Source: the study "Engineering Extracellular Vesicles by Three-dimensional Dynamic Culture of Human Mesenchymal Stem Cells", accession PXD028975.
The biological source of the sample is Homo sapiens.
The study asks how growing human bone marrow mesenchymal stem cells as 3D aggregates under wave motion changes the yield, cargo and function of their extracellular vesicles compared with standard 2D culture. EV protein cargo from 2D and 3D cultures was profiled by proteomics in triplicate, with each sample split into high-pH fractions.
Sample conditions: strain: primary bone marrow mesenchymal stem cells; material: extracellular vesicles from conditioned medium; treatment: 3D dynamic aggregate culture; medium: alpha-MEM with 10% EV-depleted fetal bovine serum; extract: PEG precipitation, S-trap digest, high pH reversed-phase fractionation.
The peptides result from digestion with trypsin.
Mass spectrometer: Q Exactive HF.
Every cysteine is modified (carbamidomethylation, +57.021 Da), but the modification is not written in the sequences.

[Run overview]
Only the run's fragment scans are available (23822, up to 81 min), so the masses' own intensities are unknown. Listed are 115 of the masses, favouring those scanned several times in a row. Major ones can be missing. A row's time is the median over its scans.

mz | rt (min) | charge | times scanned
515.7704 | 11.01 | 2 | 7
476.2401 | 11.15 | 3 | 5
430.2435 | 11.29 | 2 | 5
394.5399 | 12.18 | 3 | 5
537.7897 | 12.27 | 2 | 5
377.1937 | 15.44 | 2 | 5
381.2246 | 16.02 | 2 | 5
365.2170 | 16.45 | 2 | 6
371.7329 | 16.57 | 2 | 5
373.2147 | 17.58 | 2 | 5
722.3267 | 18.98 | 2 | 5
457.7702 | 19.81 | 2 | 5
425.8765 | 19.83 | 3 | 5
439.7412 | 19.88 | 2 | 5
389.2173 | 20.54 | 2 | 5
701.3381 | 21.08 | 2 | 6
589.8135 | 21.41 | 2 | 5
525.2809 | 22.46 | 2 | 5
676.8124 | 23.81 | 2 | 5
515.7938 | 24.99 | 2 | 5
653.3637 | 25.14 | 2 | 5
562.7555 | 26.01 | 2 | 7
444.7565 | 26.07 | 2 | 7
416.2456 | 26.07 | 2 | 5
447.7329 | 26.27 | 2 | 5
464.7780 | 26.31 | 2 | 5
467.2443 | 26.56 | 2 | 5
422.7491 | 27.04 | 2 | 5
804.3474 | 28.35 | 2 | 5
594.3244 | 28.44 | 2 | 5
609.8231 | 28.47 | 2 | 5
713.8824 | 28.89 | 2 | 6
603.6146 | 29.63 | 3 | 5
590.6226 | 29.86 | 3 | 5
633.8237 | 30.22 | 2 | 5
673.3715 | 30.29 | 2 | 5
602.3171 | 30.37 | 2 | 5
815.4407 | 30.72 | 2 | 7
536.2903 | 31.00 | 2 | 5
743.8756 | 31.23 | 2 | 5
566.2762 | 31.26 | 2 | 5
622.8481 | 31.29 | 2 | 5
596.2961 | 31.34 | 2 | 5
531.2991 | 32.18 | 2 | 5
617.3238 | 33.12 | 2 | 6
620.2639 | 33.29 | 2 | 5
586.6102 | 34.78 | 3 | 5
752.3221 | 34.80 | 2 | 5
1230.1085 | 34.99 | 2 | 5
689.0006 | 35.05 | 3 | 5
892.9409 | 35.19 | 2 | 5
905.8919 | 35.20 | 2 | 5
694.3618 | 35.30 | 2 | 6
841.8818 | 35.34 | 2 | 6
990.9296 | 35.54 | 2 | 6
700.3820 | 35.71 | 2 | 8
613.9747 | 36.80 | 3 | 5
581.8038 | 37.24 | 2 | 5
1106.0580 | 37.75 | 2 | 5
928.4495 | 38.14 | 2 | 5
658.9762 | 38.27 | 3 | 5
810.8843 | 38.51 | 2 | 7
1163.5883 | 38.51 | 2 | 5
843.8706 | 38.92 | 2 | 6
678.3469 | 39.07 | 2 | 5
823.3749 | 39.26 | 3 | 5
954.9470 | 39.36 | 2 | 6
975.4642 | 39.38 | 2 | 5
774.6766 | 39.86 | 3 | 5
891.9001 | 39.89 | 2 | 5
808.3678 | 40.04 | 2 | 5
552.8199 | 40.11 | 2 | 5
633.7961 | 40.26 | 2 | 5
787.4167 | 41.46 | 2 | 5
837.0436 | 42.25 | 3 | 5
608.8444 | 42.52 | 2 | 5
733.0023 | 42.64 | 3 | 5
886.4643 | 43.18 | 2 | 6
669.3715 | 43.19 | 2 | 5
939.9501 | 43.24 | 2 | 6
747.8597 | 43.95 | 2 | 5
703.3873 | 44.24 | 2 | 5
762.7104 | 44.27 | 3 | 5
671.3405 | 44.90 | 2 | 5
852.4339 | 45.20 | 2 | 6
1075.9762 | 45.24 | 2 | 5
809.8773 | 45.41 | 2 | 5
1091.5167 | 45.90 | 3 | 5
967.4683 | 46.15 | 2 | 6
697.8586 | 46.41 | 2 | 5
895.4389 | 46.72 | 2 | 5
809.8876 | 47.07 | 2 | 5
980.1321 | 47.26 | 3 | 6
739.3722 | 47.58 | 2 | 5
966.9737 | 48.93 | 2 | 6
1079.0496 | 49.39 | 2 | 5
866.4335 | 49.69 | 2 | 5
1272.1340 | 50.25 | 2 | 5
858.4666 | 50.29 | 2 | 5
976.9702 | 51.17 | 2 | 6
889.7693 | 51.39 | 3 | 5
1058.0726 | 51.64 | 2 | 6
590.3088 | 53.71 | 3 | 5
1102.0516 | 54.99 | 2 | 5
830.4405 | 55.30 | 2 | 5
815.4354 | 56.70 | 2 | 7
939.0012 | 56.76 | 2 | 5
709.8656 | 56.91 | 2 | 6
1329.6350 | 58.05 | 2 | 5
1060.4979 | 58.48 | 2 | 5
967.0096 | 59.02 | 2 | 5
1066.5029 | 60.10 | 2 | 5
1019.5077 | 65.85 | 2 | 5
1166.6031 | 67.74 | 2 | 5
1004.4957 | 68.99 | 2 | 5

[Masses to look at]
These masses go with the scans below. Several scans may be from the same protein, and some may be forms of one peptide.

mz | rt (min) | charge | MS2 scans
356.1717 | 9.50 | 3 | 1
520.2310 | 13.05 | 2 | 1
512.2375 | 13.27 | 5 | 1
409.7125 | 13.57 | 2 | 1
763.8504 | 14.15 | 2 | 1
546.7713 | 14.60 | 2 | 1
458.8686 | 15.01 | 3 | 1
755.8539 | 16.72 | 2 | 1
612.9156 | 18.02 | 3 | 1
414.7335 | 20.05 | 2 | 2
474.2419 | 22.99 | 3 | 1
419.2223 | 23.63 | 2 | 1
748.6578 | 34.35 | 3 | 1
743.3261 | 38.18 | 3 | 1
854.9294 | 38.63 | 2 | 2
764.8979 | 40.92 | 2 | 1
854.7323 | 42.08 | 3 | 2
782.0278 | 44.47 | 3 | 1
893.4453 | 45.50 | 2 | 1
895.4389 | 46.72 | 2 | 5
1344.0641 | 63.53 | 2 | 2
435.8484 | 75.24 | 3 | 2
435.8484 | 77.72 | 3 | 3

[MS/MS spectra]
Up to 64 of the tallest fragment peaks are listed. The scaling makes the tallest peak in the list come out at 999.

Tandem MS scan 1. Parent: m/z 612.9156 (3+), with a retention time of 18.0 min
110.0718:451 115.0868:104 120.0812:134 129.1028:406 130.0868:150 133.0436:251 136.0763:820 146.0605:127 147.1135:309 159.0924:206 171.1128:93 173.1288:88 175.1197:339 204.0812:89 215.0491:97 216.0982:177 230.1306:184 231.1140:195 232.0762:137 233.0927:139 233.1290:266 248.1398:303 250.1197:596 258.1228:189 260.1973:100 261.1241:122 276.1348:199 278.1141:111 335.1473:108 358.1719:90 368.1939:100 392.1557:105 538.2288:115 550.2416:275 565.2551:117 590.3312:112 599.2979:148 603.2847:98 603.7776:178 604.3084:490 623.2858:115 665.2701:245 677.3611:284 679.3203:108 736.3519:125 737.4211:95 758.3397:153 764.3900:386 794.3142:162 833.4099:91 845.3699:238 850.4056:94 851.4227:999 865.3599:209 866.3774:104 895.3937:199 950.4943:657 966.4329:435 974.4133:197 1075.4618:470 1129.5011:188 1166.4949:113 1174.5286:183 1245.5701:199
Putative peptide: ACACAHGMLAEDGASCR (good)
Source protein: Prolow-density lipoprotein receptor-related protein 1 (LRP1, Q07954)
Annotated peaks: 110.07 [Imm-H], 133.04 [Imm-C(cam)], 175.12 [y1], 204.08 [a2], 232.08 [b2], 335.15 [y2], 550.24 [y5], 665.27 [y6], 794.31 [y7], 865.36 [y8], 1166.49 [y11]

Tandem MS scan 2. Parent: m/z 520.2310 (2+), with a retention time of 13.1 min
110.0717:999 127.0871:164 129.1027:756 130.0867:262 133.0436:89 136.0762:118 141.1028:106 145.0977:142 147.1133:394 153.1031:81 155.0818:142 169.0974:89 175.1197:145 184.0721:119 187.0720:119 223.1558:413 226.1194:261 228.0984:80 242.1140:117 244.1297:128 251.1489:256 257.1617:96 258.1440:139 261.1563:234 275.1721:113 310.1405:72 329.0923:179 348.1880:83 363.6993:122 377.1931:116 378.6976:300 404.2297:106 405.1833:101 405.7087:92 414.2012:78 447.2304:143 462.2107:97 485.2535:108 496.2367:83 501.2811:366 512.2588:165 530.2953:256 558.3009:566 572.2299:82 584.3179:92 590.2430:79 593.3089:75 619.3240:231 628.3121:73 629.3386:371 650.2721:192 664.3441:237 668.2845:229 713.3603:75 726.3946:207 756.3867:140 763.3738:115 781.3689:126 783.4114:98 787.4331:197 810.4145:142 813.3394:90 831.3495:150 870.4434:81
Putative peptide: EGCYPASAGK (good)
Source protein: Reelin (RELN, P78509)
Annotated peaks: 129.10 [y1-H2O], 130.09 [y1-NH3], 133.04 [Imm-C(cam)], 136.08 [Imm-Y], 147.11 [y1], 187.07 [b2], 257.16 [y3-H2O], 258.14 [y3-NH3], 275.17 [y3], 329.09 [b3-H2O], 530.30 [y6]

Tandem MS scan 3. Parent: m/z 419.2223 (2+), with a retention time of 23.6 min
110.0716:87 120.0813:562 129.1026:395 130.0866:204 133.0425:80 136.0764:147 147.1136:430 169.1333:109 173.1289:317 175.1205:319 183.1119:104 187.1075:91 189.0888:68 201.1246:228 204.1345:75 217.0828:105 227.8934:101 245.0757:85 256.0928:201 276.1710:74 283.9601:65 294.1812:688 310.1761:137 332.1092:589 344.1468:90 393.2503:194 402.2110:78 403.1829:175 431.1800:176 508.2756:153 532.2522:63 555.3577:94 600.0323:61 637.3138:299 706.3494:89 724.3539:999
Putative peptide: LSEDVFK (firm)
Source protein: Aminopeptidase N (ANPEP, P15144)
Annotated peaks: 120.08 [Imm-F], 129.10 [y1-H2O], 130.09 [y1-NH3], 147.11 [y1], 173.13 [a2], 183.11 [b2-H2O], 189.09 [SE-CO internal], 201.12 [b2], 217.08 [SE internal], 245.08 [ED internal], 276.17 [y2-H2O], 294.18 [y2], 332.11 [SED internal], 344.15 [EDV internal], 393.25 [y3], 431.18 [SEDV internal], 508.28 [y4], 637.31 [y5], 706.35 [y6-H2O], 724.35 [y6]

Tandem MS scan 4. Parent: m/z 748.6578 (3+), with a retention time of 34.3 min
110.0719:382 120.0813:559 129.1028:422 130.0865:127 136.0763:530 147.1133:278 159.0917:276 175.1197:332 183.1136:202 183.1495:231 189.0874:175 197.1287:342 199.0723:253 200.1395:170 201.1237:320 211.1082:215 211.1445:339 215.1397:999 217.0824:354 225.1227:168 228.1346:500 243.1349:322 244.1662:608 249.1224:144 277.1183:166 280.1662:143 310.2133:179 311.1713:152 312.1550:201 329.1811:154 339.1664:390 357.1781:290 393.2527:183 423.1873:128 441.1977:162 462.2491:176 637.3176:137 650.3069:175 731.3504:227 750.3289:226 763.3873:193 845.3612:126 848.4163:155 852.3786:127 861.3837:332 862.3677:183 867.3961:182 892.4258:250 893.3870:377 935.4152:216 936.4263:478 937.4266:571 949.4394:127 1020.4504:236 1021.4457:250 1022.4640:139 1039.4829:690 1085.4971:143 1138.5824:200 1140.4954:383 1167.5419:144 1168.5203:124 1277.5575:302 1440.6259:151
Putative peptide: ELSEPTM[Oxidation]YHTGDFEEWTR (good)
Source protein: Reelin (RELN, P78509)
Annotated peaks: 110.07 [Imm-H], 120.08 [Imm-F], 136.08 [Imm-Y], 159.09 [Imm-W], 175.12 [y1], 215.14 [a2], 225.12 [b2-H2O], 243.13 [b2], 312.16 [b3-H2O], 441.20 [b4-H2O], 462.25 [y3], 861.38 [y14-CH4SO++], 867.40 [y6], 893.39 [y14++], 1021.45 [y8-H2O], 1140.50 [y9], 1277.56 [y10], 1440.63 [y11]

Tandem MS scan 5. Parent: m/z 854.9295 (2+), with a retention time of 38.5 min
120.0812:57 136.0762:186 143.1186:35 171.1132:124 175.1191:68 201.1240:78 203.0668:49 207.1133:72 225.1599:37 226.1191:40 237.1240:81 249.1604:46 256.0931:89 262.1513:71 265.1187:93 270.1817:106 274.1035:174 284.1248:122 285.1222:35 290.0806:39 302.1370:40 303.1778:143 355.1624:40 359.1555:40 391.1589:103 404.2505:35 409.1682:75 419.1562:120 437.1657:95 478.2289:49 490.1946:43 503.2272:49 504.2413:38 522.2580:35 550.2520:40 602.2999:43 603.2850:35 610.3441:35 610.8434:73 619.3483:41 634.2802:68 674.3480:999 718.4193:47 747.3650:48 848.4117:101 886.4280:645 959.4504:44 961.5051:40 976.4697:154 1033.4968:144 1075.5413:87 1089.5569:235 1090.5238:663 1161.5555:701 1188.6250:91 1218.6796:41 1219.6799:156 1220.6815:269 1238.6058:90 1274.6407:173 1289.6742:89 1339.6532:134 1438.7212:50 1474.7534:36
Putative peptide: SFGGATVIQTLSEDQR (firm)
Source protein: Platelet-activating factor acetylhydrolase (PLA2G7, Q13093)
Annotated peaks: 120.08 [Imm-F], 175.12 [y1], 207.11 [a2], 303.18 [y2], 503.23 [b6-H2O], 602.30 [b7-H2O], 634.28 [y5], 747.37 [y6], 848.41 [y7], 959.45 [y8-NH3], 976.47 [y8], 1089.56 [y9], 1188.63 [y10], 1289.67 [y11], 1474.75 [y14]

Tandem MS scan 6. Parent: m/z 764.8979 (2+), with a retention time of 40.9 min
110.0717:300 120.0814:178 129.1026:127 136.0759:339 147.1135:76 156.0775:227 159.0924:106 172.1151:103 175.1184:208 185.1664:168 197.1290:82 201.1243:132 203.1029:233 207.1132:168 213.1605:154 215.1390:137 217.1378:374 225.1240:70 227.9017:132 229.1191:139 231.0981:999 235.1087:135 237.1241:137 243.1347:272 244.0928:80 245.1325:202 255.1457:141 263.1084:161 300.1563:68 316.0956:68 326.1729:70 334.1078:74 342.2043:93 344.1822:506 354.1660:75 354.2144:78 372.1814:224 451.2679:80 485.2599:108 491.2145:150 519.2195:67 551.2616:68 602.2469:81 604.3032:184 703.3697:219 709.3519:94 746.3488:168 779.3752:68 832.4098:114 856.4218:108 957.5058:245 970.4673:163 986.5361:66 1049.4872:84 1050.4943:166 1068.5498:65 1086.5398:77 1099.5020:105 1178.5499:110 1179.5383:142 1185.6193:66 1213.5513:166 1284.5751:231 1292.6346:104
Putative peptide: TELVEPTEYLVVH (firm)
Source protein: Aminopeptidase N (ANPEP, P15144)
Annotated peaks: 110.07 [Imm-H], 136.08 [Imm-Y], 156.08 [y1], 203.10 [a2], 231.10 [b2], 255.15 [y2], 326.17 [b3-H2O], 342.20 [ELV internal], 344.18 [b3], 354.21 [y3], 491.21 [PTEY internal], 604.30 [PTEYL internal], 703.37 [PTEYLV internal], 957.51 [y8], 1086.54 [y9], 1185.62 [y10]

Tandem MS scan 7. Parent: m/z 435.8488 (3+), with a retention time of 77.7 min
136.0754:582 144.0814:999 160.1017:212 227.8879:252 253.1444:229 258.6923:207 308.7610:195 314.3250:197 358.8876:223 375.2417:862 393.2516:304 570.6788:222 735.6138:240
Putative peptide: SCMCTAGYSLR (tentative)
Source protein: Prolow-density lipoprotein receptor-related protein 1 (LRP1, Q07954), if the peptide is right
Annotated peaks: 136.08 [Imm-Y], 375.24 [y3]

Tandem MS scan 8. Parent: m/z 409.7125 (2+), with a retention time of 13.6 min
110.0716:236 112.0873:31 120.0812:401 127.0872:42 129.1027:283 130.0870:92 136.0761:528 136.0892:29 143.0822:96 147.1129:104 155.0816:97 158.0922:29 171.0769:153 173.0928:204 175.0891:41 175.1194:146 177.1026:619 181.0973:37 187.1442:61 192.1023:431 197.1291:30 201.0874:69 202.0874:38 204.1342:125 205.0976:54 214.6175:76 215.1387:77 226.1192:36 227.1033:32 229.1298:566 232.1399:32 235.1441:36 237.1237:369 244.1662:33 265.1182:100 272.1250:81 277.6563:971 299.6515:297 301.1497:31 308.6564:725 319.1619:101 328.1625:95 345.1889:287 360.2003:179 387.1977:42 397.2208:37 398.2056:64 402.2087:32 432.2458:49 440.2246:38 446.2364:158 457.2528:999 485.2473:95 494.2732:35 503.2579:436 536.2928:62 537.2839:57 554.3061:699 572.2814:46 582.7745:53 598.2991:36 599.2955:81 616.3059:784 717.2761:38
Putative peptide: YTPPGAGR (firm)
Source protein: Filamin-C (FLNC, Q14315)
Annotated peaks: 112.09 [Imm-R-NH3], 136.08 [Imm-Y], 158.09 [y1-NH3], 175.12 [y1], 226.12 [PGA internal], 229.13 [y5++], 232.14 [y2], 237.12 [a2], 265.12 [b2], 277.66 [y6++], 360.20 [y4], 440.22 [y5-NH3], 457.25 [y5], 537.28 [y6-NH3], 554.31 [y6]

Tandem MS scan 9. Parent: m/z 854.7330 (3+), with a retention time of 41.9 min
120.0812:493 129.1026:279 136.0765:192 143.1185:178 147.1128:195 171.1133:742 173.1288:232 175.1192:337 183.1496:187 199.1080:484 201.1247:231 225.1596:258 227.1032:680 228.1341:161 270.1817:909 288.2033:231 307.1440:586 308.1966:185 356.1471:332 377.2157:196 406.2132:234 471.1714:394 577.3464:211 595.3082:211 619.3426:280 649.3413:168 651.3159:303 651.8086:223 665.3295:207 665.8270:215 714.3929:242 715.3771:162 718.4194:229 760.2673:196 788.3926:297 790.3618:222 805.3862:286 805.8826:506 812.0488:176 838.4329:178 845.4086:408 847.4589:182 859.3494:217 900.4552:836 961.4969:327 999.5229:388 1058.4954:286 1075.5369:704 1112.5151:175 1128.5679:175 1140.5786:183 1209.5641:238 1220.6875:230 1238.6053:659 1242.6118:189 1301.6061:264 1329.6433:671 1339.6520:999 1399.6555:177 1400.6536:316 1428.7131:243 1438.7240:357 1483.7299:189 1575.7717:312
Putative peptide: GAPEEDSAMVFVSNEVGEHSITTR (good)
Source protein: Reelin (RELN, P78509)
Annotated peaks: 120.08 [Imm-F], 175.12 [y1], 356.15 [PEE internal], 377.22 [y3], 471.17 [PEED internal], 665.33 [y12++], 665.83 [y12++ isotope], 714.39 [y6], 788.39 [y14++], 812.05 [y22+++], 900.46 [y8], 999.52 [y9], 1128.57 [y10], 1242.61 [y11], 1329.64 [y12], 1428.71 [y13], 1575.77 [y14]
Further peaks fit a co-eluting peptide: VAVVTYNNEVTTEIR [z=2] - 171.11 [b2], 270.18 [b3], 288.20 [y2], 619.34 [y5], 847.46 [y7], 961.50 [y8], 1075.54 [y9], 1238.61 [y10], 1339.65 [y11], 1438.72 [y12]

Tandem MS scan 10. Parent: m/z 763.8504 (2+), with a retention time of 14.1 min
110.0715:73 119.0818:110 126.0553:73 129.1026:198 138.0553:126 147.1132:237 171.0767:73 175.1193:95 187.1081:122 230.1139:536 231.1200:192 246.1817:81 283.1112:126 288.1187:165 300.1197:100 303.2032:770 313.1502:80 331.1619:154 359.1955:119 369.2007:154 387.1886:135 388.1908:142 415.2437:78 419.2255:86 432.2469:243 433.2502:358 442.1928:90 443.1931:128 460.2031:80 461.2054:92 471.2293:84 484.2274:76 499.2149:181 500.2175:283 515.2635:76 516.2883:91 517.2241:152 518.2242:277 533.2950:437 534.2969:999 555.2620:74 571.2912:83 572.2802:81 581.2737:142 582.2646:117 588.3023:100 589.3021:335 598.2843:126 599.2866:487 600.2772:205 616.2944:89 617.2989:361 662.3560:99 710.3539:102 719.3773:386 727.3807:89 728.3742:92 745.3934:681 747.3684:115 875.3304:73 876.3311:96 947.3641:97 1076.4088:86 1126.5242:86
Putative peptide: M[Oxidation]YDAQQQQVGTNK (tentative)
Source protein: Prolow-density lipoprotein receptor-related protein 1 (LRP1, Q07954), if the peptide is right
Annotated peaks: 129.10 [y1-H2O], 147.11 [y1], 283.11 [a2], 419.23 [y4], 600.28 [y11-NH3++]

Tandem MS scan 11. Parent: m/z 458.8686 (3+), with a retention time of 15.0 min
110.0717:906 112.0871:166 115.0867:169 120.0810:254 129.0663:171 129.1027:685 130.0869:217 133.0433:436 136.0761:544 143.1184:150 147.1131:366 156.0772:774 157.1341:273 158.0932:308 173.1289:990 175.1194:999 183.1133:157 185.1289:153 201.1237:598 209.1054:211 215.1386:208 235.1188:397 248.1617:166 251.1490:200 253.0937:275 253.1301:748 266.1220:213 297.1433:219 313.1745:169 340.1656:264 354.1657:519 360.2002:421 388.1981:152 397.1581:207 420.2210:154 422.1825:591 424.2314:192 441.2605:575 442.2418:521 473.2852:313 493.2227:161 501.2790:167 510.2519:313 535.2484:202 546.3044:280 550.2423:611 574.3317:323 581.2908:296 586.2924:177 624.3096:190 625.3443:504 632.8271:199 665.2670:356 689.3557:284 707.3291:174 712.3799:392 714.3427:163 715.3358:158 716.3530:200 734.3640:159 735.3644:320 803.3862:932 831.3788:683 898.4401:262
Compared with scan 1, this peptide measures about 462.14 Da lighter. Shared peaks include that scan's y1, y5 and y6.
Putative peptide: AHGMLAEDGASCR (firm)
Source protein: Prolow-density lipoprotein receptor-related protein 1 (LRP1, Q07954)
Annotated peaks: 110.07 [Imm-H], 112.09 [Imm-R-NH3], 133.04 [Imm-C(cam)], 158.09 [y1-NH3], 175.12 [y1], 209.11 [b2], 266.12 [b3], 397.16 [b4], 422.18 [y3], 493.22 [y4], 510.25 [b5], 550.24 [y5], 581.29 [b6], 665.27 [y6]

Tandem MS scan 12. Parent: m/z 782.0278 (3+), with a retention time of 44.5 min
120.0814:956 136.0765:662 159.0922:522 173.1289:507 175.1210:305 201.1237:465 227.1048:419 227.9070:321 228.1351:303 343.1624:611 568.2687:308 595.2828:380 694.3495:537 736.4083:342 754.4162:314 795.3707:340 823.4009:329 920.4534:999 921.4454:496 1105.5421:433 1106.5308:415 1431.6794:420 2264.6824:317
Putative peptide: DDFNGNLHPDLWPEVYGAER (good)
Source protein: Reelin (RELN, P78509)
Annotated peaks: 120.08 [Imm-F], 136.08 [Imm-Y], 159.09 [Imm-W], 175.12 [y1], 227.10 [PE internal], 228.14 [NL internal], 595.28 [y5], 694.35 [y6], 823.40 [y7], 920.45 [y8], 1106.53 [y9], 1431.68 [y12]

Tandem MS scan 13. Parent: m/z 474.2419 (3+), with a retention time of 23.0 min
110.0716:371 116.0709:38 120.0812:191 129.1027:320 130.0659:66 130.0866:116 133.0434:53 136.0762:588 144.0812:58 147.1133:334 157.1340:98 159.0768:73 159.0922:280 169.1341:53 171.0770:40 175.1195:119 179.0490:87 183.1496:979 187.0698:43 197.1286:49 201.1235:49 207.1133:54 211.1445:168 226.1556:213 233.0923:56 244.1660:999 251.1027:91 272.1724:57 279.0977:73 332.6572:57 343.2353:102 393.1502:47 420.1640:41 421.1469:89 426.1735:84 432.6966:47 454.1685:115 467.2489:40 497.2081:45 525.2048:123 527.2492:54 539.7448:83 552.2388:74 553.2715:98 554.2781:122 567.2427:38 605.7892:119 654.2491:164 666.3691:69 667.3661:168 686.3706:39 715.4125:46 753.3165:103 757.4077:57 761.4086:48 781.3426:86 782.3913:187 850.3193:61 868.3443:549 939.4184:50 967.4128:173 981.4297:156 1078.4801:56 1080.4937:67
Putative peptide: WFMAAVAWDVPK (good)
Source protein: Polypeptide N-acetylgalactosaminyltransferase-like 6 (GALNTL6, Q49A17)
Annotated peaks: 120.08 [Imm-F], 129.10 [y1-H2O], 130.09 [y1-NH3], 147.11 [y1], 159.09 [Imm-W], 226.16 [y2-H2O], 244.17 [y2], 343.24 [y3], 1078.48 [b9]

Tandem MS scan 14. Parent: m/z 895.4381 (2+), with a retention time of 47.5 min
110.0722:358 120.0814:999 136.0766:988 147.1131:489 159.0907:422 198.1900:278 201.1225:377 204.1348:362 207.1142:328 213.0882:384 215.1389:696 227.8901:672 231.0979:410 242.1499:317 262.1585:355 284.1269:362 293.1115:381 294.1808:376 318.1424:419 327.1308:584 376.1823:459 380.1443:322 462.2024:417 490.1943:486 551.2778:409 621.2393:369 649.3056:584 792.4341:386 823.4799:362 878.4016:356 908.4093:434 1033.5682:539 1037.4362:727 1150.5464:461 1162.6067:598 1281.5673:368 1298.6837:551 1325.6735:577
Putative peptide: FSTEYELQQLEQFK (firm)
Source protein: Aminopeptidase N (ANPEP, P15144)
Annotated peaks: 120.08 [Imm-F], 136.08 [Imm-Y], 147.11 [y1], 207.11 [a2], 294.18 [y2], 318.14 [b3-H2O], 551.28 [y4], 792.43 [y6], 1033.57 [y8], 1162.61 [y9], 1325.67 [y10]

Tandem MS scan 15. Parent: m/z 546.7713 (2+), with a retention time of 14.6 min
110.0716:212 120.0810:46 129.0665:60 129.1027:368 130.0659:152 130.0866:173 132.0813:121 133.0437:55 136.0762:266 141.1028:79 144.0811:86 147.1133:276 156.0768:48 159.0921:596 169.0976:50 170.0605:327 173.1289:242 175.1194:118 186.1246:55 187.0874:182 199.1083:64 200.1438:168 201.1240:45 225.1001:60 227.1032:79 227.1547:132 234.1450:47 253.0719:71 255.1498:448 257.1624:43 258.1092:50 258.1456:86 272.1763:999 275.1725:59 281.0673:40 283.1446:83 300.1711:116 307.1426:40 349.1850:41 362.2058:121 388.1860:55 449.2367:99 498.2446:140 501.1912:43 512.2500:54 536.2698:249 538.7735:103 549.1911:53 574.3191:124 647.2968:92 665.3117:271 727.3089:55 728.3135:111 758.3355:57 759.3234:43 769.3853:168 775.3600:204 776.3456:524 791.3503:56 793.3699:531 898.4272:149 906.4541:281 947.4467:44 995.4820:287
Putative peptide: WIQESSSQK (firm)
Source protein: Reelin (RELN, P78509)
Annotated peaks: 129.10 [y1-H2O], 130.09 [y1-NH3], 147.11 [y1], 159.09 [Imm-W], 257.16 [y2-H2O], 258.11 [QE internal], 258.15 [y2-NH3], 272.18 [a2], 275.17 [y2], 300.17 [b2], 362.21 [y3], 388.19 [y7-H2O++], 449.24 [y4], 536.27 [y5], 647.30 [y6-H2O], 665.31 [y6], 775.36 [y7-H2O], 776.35 [y7-NH3], 793.37 [y7], 906.45 [y8]

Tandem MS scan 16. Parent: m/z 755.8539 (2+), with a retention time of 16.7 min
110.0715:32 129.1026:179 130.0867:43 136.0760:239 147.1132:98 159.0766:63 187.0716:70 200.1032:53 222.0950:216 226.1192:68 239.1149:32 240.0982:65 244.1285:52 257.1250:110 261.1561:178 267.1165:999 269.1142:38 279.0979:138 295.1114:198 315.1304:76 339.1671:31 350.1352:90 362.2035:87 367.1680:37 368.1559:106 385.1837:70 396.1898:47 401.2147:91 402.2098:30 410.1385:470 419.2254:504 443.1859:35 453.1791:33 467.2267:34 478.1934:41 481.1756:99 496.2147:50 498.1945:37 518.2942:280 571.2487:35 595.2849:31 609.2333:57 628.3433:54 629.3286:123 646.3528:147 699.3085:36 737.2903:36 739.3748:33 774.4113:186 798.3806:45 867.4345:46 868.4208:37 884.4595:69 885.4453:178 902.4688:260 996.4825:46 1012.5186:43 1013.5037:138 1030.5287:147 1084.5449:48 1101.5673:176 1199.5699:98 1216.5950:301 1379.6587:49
Putative peptide: MYDAQQQQVGTNK (firm)
Source protein: Prolow-density lipoprotein receptor-related protein 1 (LRP1, Q07954)
Annotated peaks: 129.10 [y1-H2O], 130.09 [y1-NH3], 136.08 [Imm-Y], 147.11 [y1], 159.08 [GT internal], 187.07 [DA internal], 200.10 [AQ internal], 244.13 [y2-NH3], 257.13 [QQ internal], 261.16 [y2], 267.12 [a2], 279.10 [YD internal], 295.11 [b2], 315.13 [DAQ internal], 350.14 [YDA internal], 362.20 [y3], 385.18 [QQQ internal], 401.21 [y4-H2O], 410.14 [b3], 419.23 [y4], 443.19 [DAQQ internal], 453.18 [a4], 478.19 [YDAQ internal], 481.18 [b4], 518.29 [y5], 609.23 [b5], 628.34 [y6-H2O], 629.33 [y6-NH3], 646.35 [y6], 737.29 [b6], 774.41 [y7], 884.46 [y8-H2O], 885.45 [y8-NH3], 902.47 [y8], 1012.52 [y9-H2O], 1013.50 [y9-NH3], 1030.53 [y9], 1084.54 [y10-NH3], 1101.57 [y10], 1199.57 [y11-NH3], 1216.60 [y11], 1379.66 [y12]

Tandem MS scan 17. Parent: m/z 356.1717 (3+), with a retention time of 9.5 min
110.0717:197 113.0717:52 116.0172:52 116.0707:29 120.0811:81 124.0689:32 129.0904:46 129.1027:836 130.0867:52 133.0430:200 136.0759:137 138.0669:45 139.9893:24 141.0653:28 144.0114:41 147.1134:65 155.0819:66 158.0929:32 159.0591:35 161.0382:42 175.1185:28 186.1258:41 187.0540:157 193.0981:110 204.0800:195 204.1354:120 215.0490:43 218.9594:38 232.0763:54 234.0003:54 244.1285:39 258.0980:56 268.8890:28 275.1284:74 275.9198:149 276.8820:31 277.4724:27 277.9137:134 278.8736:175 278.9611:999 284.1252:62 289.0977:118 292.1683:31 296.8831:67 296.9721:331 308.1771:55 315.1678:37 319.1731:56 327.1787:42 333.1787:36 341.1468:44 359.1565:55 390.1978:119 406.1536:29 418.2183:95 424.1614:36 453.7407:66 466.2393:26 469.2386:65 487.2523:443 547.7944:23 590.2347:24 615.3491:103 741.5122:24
Putative peptide: CAGYKPGEGK (firm)
Source protein: Prothrombin (F2, P00735, Bos taurus), a common contaminant
Annotated peaks: 129.10 [y1-H2O], 130.09 [y1-NH3], 133.04 [a1], 136.08 [Imm-Y], 147.11 [y1], 186.13 [y2-H2O], 204.08 [a2], 204.14 [y2], 232.08 [b2], 244.13 [y5++], 284.13 [PGE internal], 289.10 [b3], 308.18 [y6++], 315.17 [y3-H2O], 333.18 [y3], 341.15 [PGEG internal], 359.16 [b7-NH3++], 390.20 [y4], 418.22 [y8++], 453.74 [y9++], 469.24 [y5-H2O], 487.25 [y5], 615.35 [y6]

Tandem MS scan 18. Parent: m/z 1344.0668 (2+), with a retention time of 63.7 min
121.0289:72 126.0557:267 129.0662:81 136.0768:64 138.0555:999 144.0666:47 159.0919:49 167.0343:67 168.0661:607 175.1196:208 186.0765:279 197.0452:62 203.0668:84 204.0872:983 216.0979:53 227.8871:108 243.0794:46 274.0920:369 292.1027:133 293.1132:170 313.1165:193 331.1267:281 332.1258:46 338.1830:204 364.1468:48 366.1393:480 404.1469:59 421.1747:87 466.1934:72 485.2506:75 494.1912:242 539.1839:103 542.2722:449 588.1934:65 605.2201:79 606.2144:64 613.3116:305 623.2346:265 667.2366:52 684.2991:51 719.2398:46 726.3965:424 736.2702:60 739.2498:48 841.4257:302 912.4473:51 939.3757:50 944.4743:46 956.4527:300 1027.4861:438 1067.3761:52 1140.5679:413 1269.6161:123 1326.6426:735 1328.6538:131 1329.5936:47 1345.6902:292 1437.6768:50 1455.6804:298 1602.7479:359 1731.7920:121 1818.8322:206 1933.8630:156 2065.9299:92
Putative peptide: DSQYEMDSEFEGELADDLAGFYR (firm)
Source protein: Aminopeptidase N (ANPEP, P15144)
Annotated peaks: 129.07 [AG internal], 136.08 [Imm-Y], 175.12 [y1], 203.07 [b2], 216.10 [SQ internal], 293.11 [YE internal], 313.12 [b3-H2O], 331.13 [b3], 338.18 [y2], 421.17 [QYE internal], 466.19 [a4], 485.25 [y3], 494.19 [b4], 539.18 [YEMD internal], 542.27 [y4], 605.22 [b5-H2O], 606.21 [b5-NH3], 613.31 [y5], 623.23 [b5], 726.40 [y6], 736.27 [b6-H2O], 841.43 [y7], 956.45 [y8], 1027.49 [y9], 1067.38 [b9-H2O], 1140.57 [y10], 1269.62 [y11], 1326.64 [y12], 1437.68 [y13-H2O], 1455.68 [y13], 1602.75 [y14], 1731.79 [y15], 1818.83 [y16], 1933.86 [y17]

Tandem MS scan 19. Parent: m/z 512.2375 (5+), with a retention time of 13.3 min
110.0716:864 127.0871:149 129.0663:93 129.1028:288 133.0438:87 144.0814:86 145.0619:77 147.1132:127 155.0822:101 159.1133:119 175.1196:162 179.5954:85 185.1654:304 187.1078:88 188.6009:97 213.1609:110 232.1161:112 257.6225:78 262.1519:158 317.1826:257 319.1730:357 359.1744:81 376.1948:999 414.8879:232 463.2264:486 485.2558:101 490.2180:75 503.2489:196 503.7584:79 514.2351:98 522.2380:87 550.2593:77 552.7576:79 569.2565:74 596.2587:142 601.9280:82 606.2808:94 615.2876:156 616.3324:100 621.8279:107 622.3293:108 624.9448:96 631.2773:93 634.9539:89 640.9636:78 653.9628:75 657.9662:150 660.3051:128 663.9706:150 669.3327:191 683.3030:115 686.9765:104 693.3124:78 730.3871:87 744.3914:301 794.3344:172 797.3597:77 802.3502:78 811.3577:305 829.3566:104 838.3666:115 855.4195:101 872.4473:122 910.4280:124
Putative peptide: VSTHDQELGHLNNHHGGSSSSGGSR (good)
Source protein: EMILIN-1 (EMILIN1, Q9Y6C2)
Annotated peaks: 110.07 [Imm-H], 145.06 [GS internal], 159.11 [a2], 175.12 [y1], 179.60 [y4-H2O++], 187.11 [b2], 188.60 [y4++], 232.12 [y5++], 262.15 [y2], 319.17 [y3], 376.19 [y4], 463.23 [y5], 550.26 [y6], 552.76 [b10++], 640.96 [b18+++], 838.37 [y10], 910.43 [b8]

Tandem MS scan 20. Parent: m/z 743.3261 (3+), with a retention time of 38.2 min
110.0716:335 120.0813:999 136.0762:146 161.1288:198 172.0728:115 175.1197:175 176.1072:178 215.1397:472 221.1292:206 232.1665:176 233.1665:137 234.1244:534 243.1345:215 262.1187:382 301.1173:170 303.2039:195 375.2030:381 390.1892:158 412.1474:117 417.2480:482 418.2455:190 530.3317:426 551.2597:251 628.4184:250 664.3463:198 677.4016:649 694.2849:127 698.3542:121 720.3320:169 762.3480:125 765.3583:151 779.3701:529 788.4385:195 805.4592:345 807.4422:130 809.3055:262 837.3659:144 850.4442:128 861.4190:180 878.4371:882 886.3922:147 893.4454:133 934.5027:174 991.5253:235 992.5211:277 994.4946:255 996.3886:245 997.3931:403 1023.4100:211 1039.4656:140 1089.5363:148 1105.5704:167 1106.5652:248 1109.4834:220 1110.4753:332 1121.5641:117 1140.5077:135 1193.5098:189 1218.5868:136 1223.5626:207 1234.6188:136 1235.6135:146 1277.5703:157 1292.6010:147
Compared with scan 4, the neutral mass is about 16.00 Da lighter. Recurring here: that scan's b2, y1, y9 and y10.
Putative peptide: ELSEPTMYHTGDFEEWTR (good)
Source protein: Reelin (RELN, P78509)
Annotated peaks: 110.07 [Imm-H], 120.08 [Imm-F], 136.08 [Imm-Y], 175.12 [y1], 215.14 [a2], 243.13 [b2], 720.33 [y5], 1039.47 [y8], 1140.51 [y9], 1277.57 [y10]

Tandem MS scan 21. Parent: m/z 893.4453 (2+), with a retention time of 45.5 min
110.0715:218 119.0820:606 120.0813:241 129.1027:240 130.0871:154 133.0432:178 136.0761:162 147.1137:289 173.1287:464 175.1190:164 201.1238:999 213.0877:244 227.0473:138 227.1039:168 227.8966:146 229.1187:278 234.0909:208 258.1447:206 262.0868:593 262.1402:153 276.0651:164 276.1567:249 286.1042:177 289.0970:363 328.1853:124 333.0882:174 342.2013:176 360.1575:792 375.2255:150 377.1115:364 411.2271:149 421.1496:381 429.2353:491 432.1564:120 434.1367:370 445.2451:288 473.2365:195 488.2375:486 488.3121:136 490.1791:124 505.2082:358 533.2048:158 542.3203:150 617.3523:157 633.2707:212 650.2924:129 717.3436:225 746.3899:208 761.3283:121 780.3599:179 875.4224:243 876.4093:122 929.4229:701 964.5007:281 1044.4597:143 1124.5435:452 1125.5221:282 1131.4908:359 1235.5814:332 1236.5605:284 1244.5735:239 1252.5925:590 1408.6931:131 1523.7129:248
Putative peptide: SLLDIISDPDAGTPEDK (firm)
Source protein: Sec1 family domain-containing protein 1 (SCFD1, Q8WVM8)
Annotated peaks: 129.10 [y1-H2O], 130.09 [y1-NH3], 147.11 [y1], 173.13 [a2], 201.12 [b2], 262.14 [y2], 342.20 [LLD internal], 411.23 [b4-H2O], 429.24 [b4], 488.24 [y4], 542.32 [b5], 717.34 [y7], 929.42 [y9], 1044.46 [y10], 1131.49 [y11], 1244.57 [y12]
Further peaks fit a co-eluting peptide: TCDGVQCAFEELVEK [z=2] - 262.09 [b2], 276.16 [y2], 375.23 [y3], 377.11 [b3], 434.14 [b4], 488.31 [y4], 533.20 [b5], 617.35 [y5], 964.50 [y8], 1252.59 [y10], 1523.71 [y13]

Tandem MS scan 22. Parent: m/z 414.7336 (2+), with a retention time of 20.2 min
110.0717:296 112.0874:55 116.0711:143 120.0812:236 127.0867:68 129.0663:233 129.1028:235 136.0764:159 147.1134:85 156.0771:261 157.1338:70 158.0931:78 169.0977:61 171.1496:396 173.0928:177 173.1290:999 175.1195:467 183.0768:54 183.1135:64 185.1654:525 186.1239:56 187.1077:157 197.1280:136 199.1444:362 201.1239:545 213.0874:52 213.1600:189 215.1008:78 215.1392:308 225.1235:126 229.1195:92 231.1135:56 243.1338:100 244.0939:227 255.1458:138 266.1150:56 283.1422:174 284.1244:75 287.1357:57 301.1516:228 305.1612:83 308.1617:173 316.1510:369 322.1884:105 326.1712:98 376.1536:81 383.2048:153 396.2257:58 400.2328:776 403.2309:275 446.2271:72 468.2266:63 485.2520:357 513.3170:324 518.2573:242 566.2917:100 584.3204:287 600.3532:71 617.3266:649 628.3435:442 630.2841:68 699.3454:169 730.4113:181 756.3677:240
Putative peptide: SLDIPAGR (good)
Source protein: Prolow-density lipoprotein receptor-related protein 1 (LRP1, Q07954)
Annotated peaks: 112.09 [Imm-R-NH3], 158.09 [y1-NH3], 173.13 [a2], 175.12 [y1], 183.11 [b2-H2O], 201.12 [b2], 316.15 [b3], 326.17 [DIP internal], 383.20 [y4-NH3], 400.23 [y4], 513.32 [y5], 628.34 [y6]

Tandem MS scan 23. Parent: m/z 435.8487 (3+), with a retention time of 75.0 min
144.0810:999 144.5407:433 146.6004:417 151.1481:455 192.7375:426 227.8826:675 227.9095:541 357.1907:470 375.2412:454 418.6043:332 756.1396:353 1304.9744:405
Putative peptide: SCMCTAGYSLR (tentative)
Source protein: Prolow-density lipoprotein receptor-related protein 1 (LRP1, Q07954), if the peptide is right
Annotated peaks: 375.24 [y3]

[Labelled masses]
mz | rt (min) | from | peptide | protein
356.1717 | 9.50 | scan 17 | CAGYKPGEGK | F2 of Bos taurus, a contaminant
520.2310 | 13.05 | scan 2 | EGCYPASAGK | RELN
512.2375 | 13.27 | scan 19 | VSTHDQELGHLNNHHGGSSSSGGSR | EMILIN1
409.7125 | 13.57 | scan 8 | YTPPGAGR | FLNC
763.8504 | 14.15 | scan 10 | M[Oxidation]YDAQQQQVGTNK (uncertain) | LRP1, if the peptide is right
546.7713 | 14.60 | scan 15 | WIQESSSQK | RELN
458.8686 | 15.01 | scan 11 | AHGMLAEDGASCR | LRP1
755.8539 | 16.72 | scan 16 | MYDAQQQQVGTNK | LRP1
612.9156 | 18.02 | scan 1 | ACACAHGMLAEDGASCR | LRP1
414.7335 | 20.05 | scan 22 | SLDIPAGR | LRP1
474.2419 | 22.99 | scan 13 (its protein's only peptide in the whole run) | WFMAAVAWDVPK | GALNTL6 (rests on one peptide)
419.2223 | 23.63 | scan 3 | LSEDVFK | ANPEP
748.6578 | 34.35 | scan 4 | ELSEPTM[Oxidation]YHTGDFEEWTR | RELN
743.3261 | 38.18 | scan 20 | ELSEPTMYHTGDFEEWTR | RELN
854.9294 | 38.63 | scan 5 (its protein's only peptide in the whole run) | SFGGATVIQTLSEDQR | PLA2G7 (rests on one peptide)
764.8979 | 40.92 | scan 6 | TELVEPTEYLVVH | ANPEP
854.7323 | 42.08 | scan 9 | GAPEEDSAMVFVSNEVGEHSITTR | RELN
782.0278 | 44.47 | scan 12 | DDFNGNLHPDLWPEVYGAER | RELN
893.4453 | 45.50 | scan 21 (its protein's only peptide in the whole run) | SLLDIISDPDAGTPEDK | SCFD1 (rests on one peptide)
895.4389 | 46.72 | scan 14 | FSTEYELQQLEQFK | ANPEP
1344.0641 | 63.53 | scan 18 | DSQYEMDSEFEGELADDLAGFYR | ANPEP
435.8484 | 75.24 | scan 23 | SCMCTAGYSLR (uncertain) | LRP1, if the peptide is right
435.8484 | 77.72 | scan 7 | SCMCTAGYSLR (uncertain) | LRP1, if the peptide is right

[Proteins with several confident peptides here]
- Scans 1, 11, 16 and 22: 4 peptides of Prolow-density lipoprotein receptor-related protein 1 (LRP1, Q07954). These scans cover residues 705-712, 794-806 and 2179-2195 of its 4544 residues. Scans 7, 10 and 23 may belong here too.
- Scans 2, 4, 9, 12, 15 and 20: 5 peptides of Reelin (RELN, P78509). These scans cover residues 1336-1345, 1353-1370, 1388-1396, 1806-1825 and 1988-2011 of its 3460 residues.
- Scans 3, 6, 14 and 18: 4 peptides of Aminopeptidase N (ANPEP, P15144). These scans cover residues 153-165, 173-195, 491-497 and 909-922 of its 967 residues.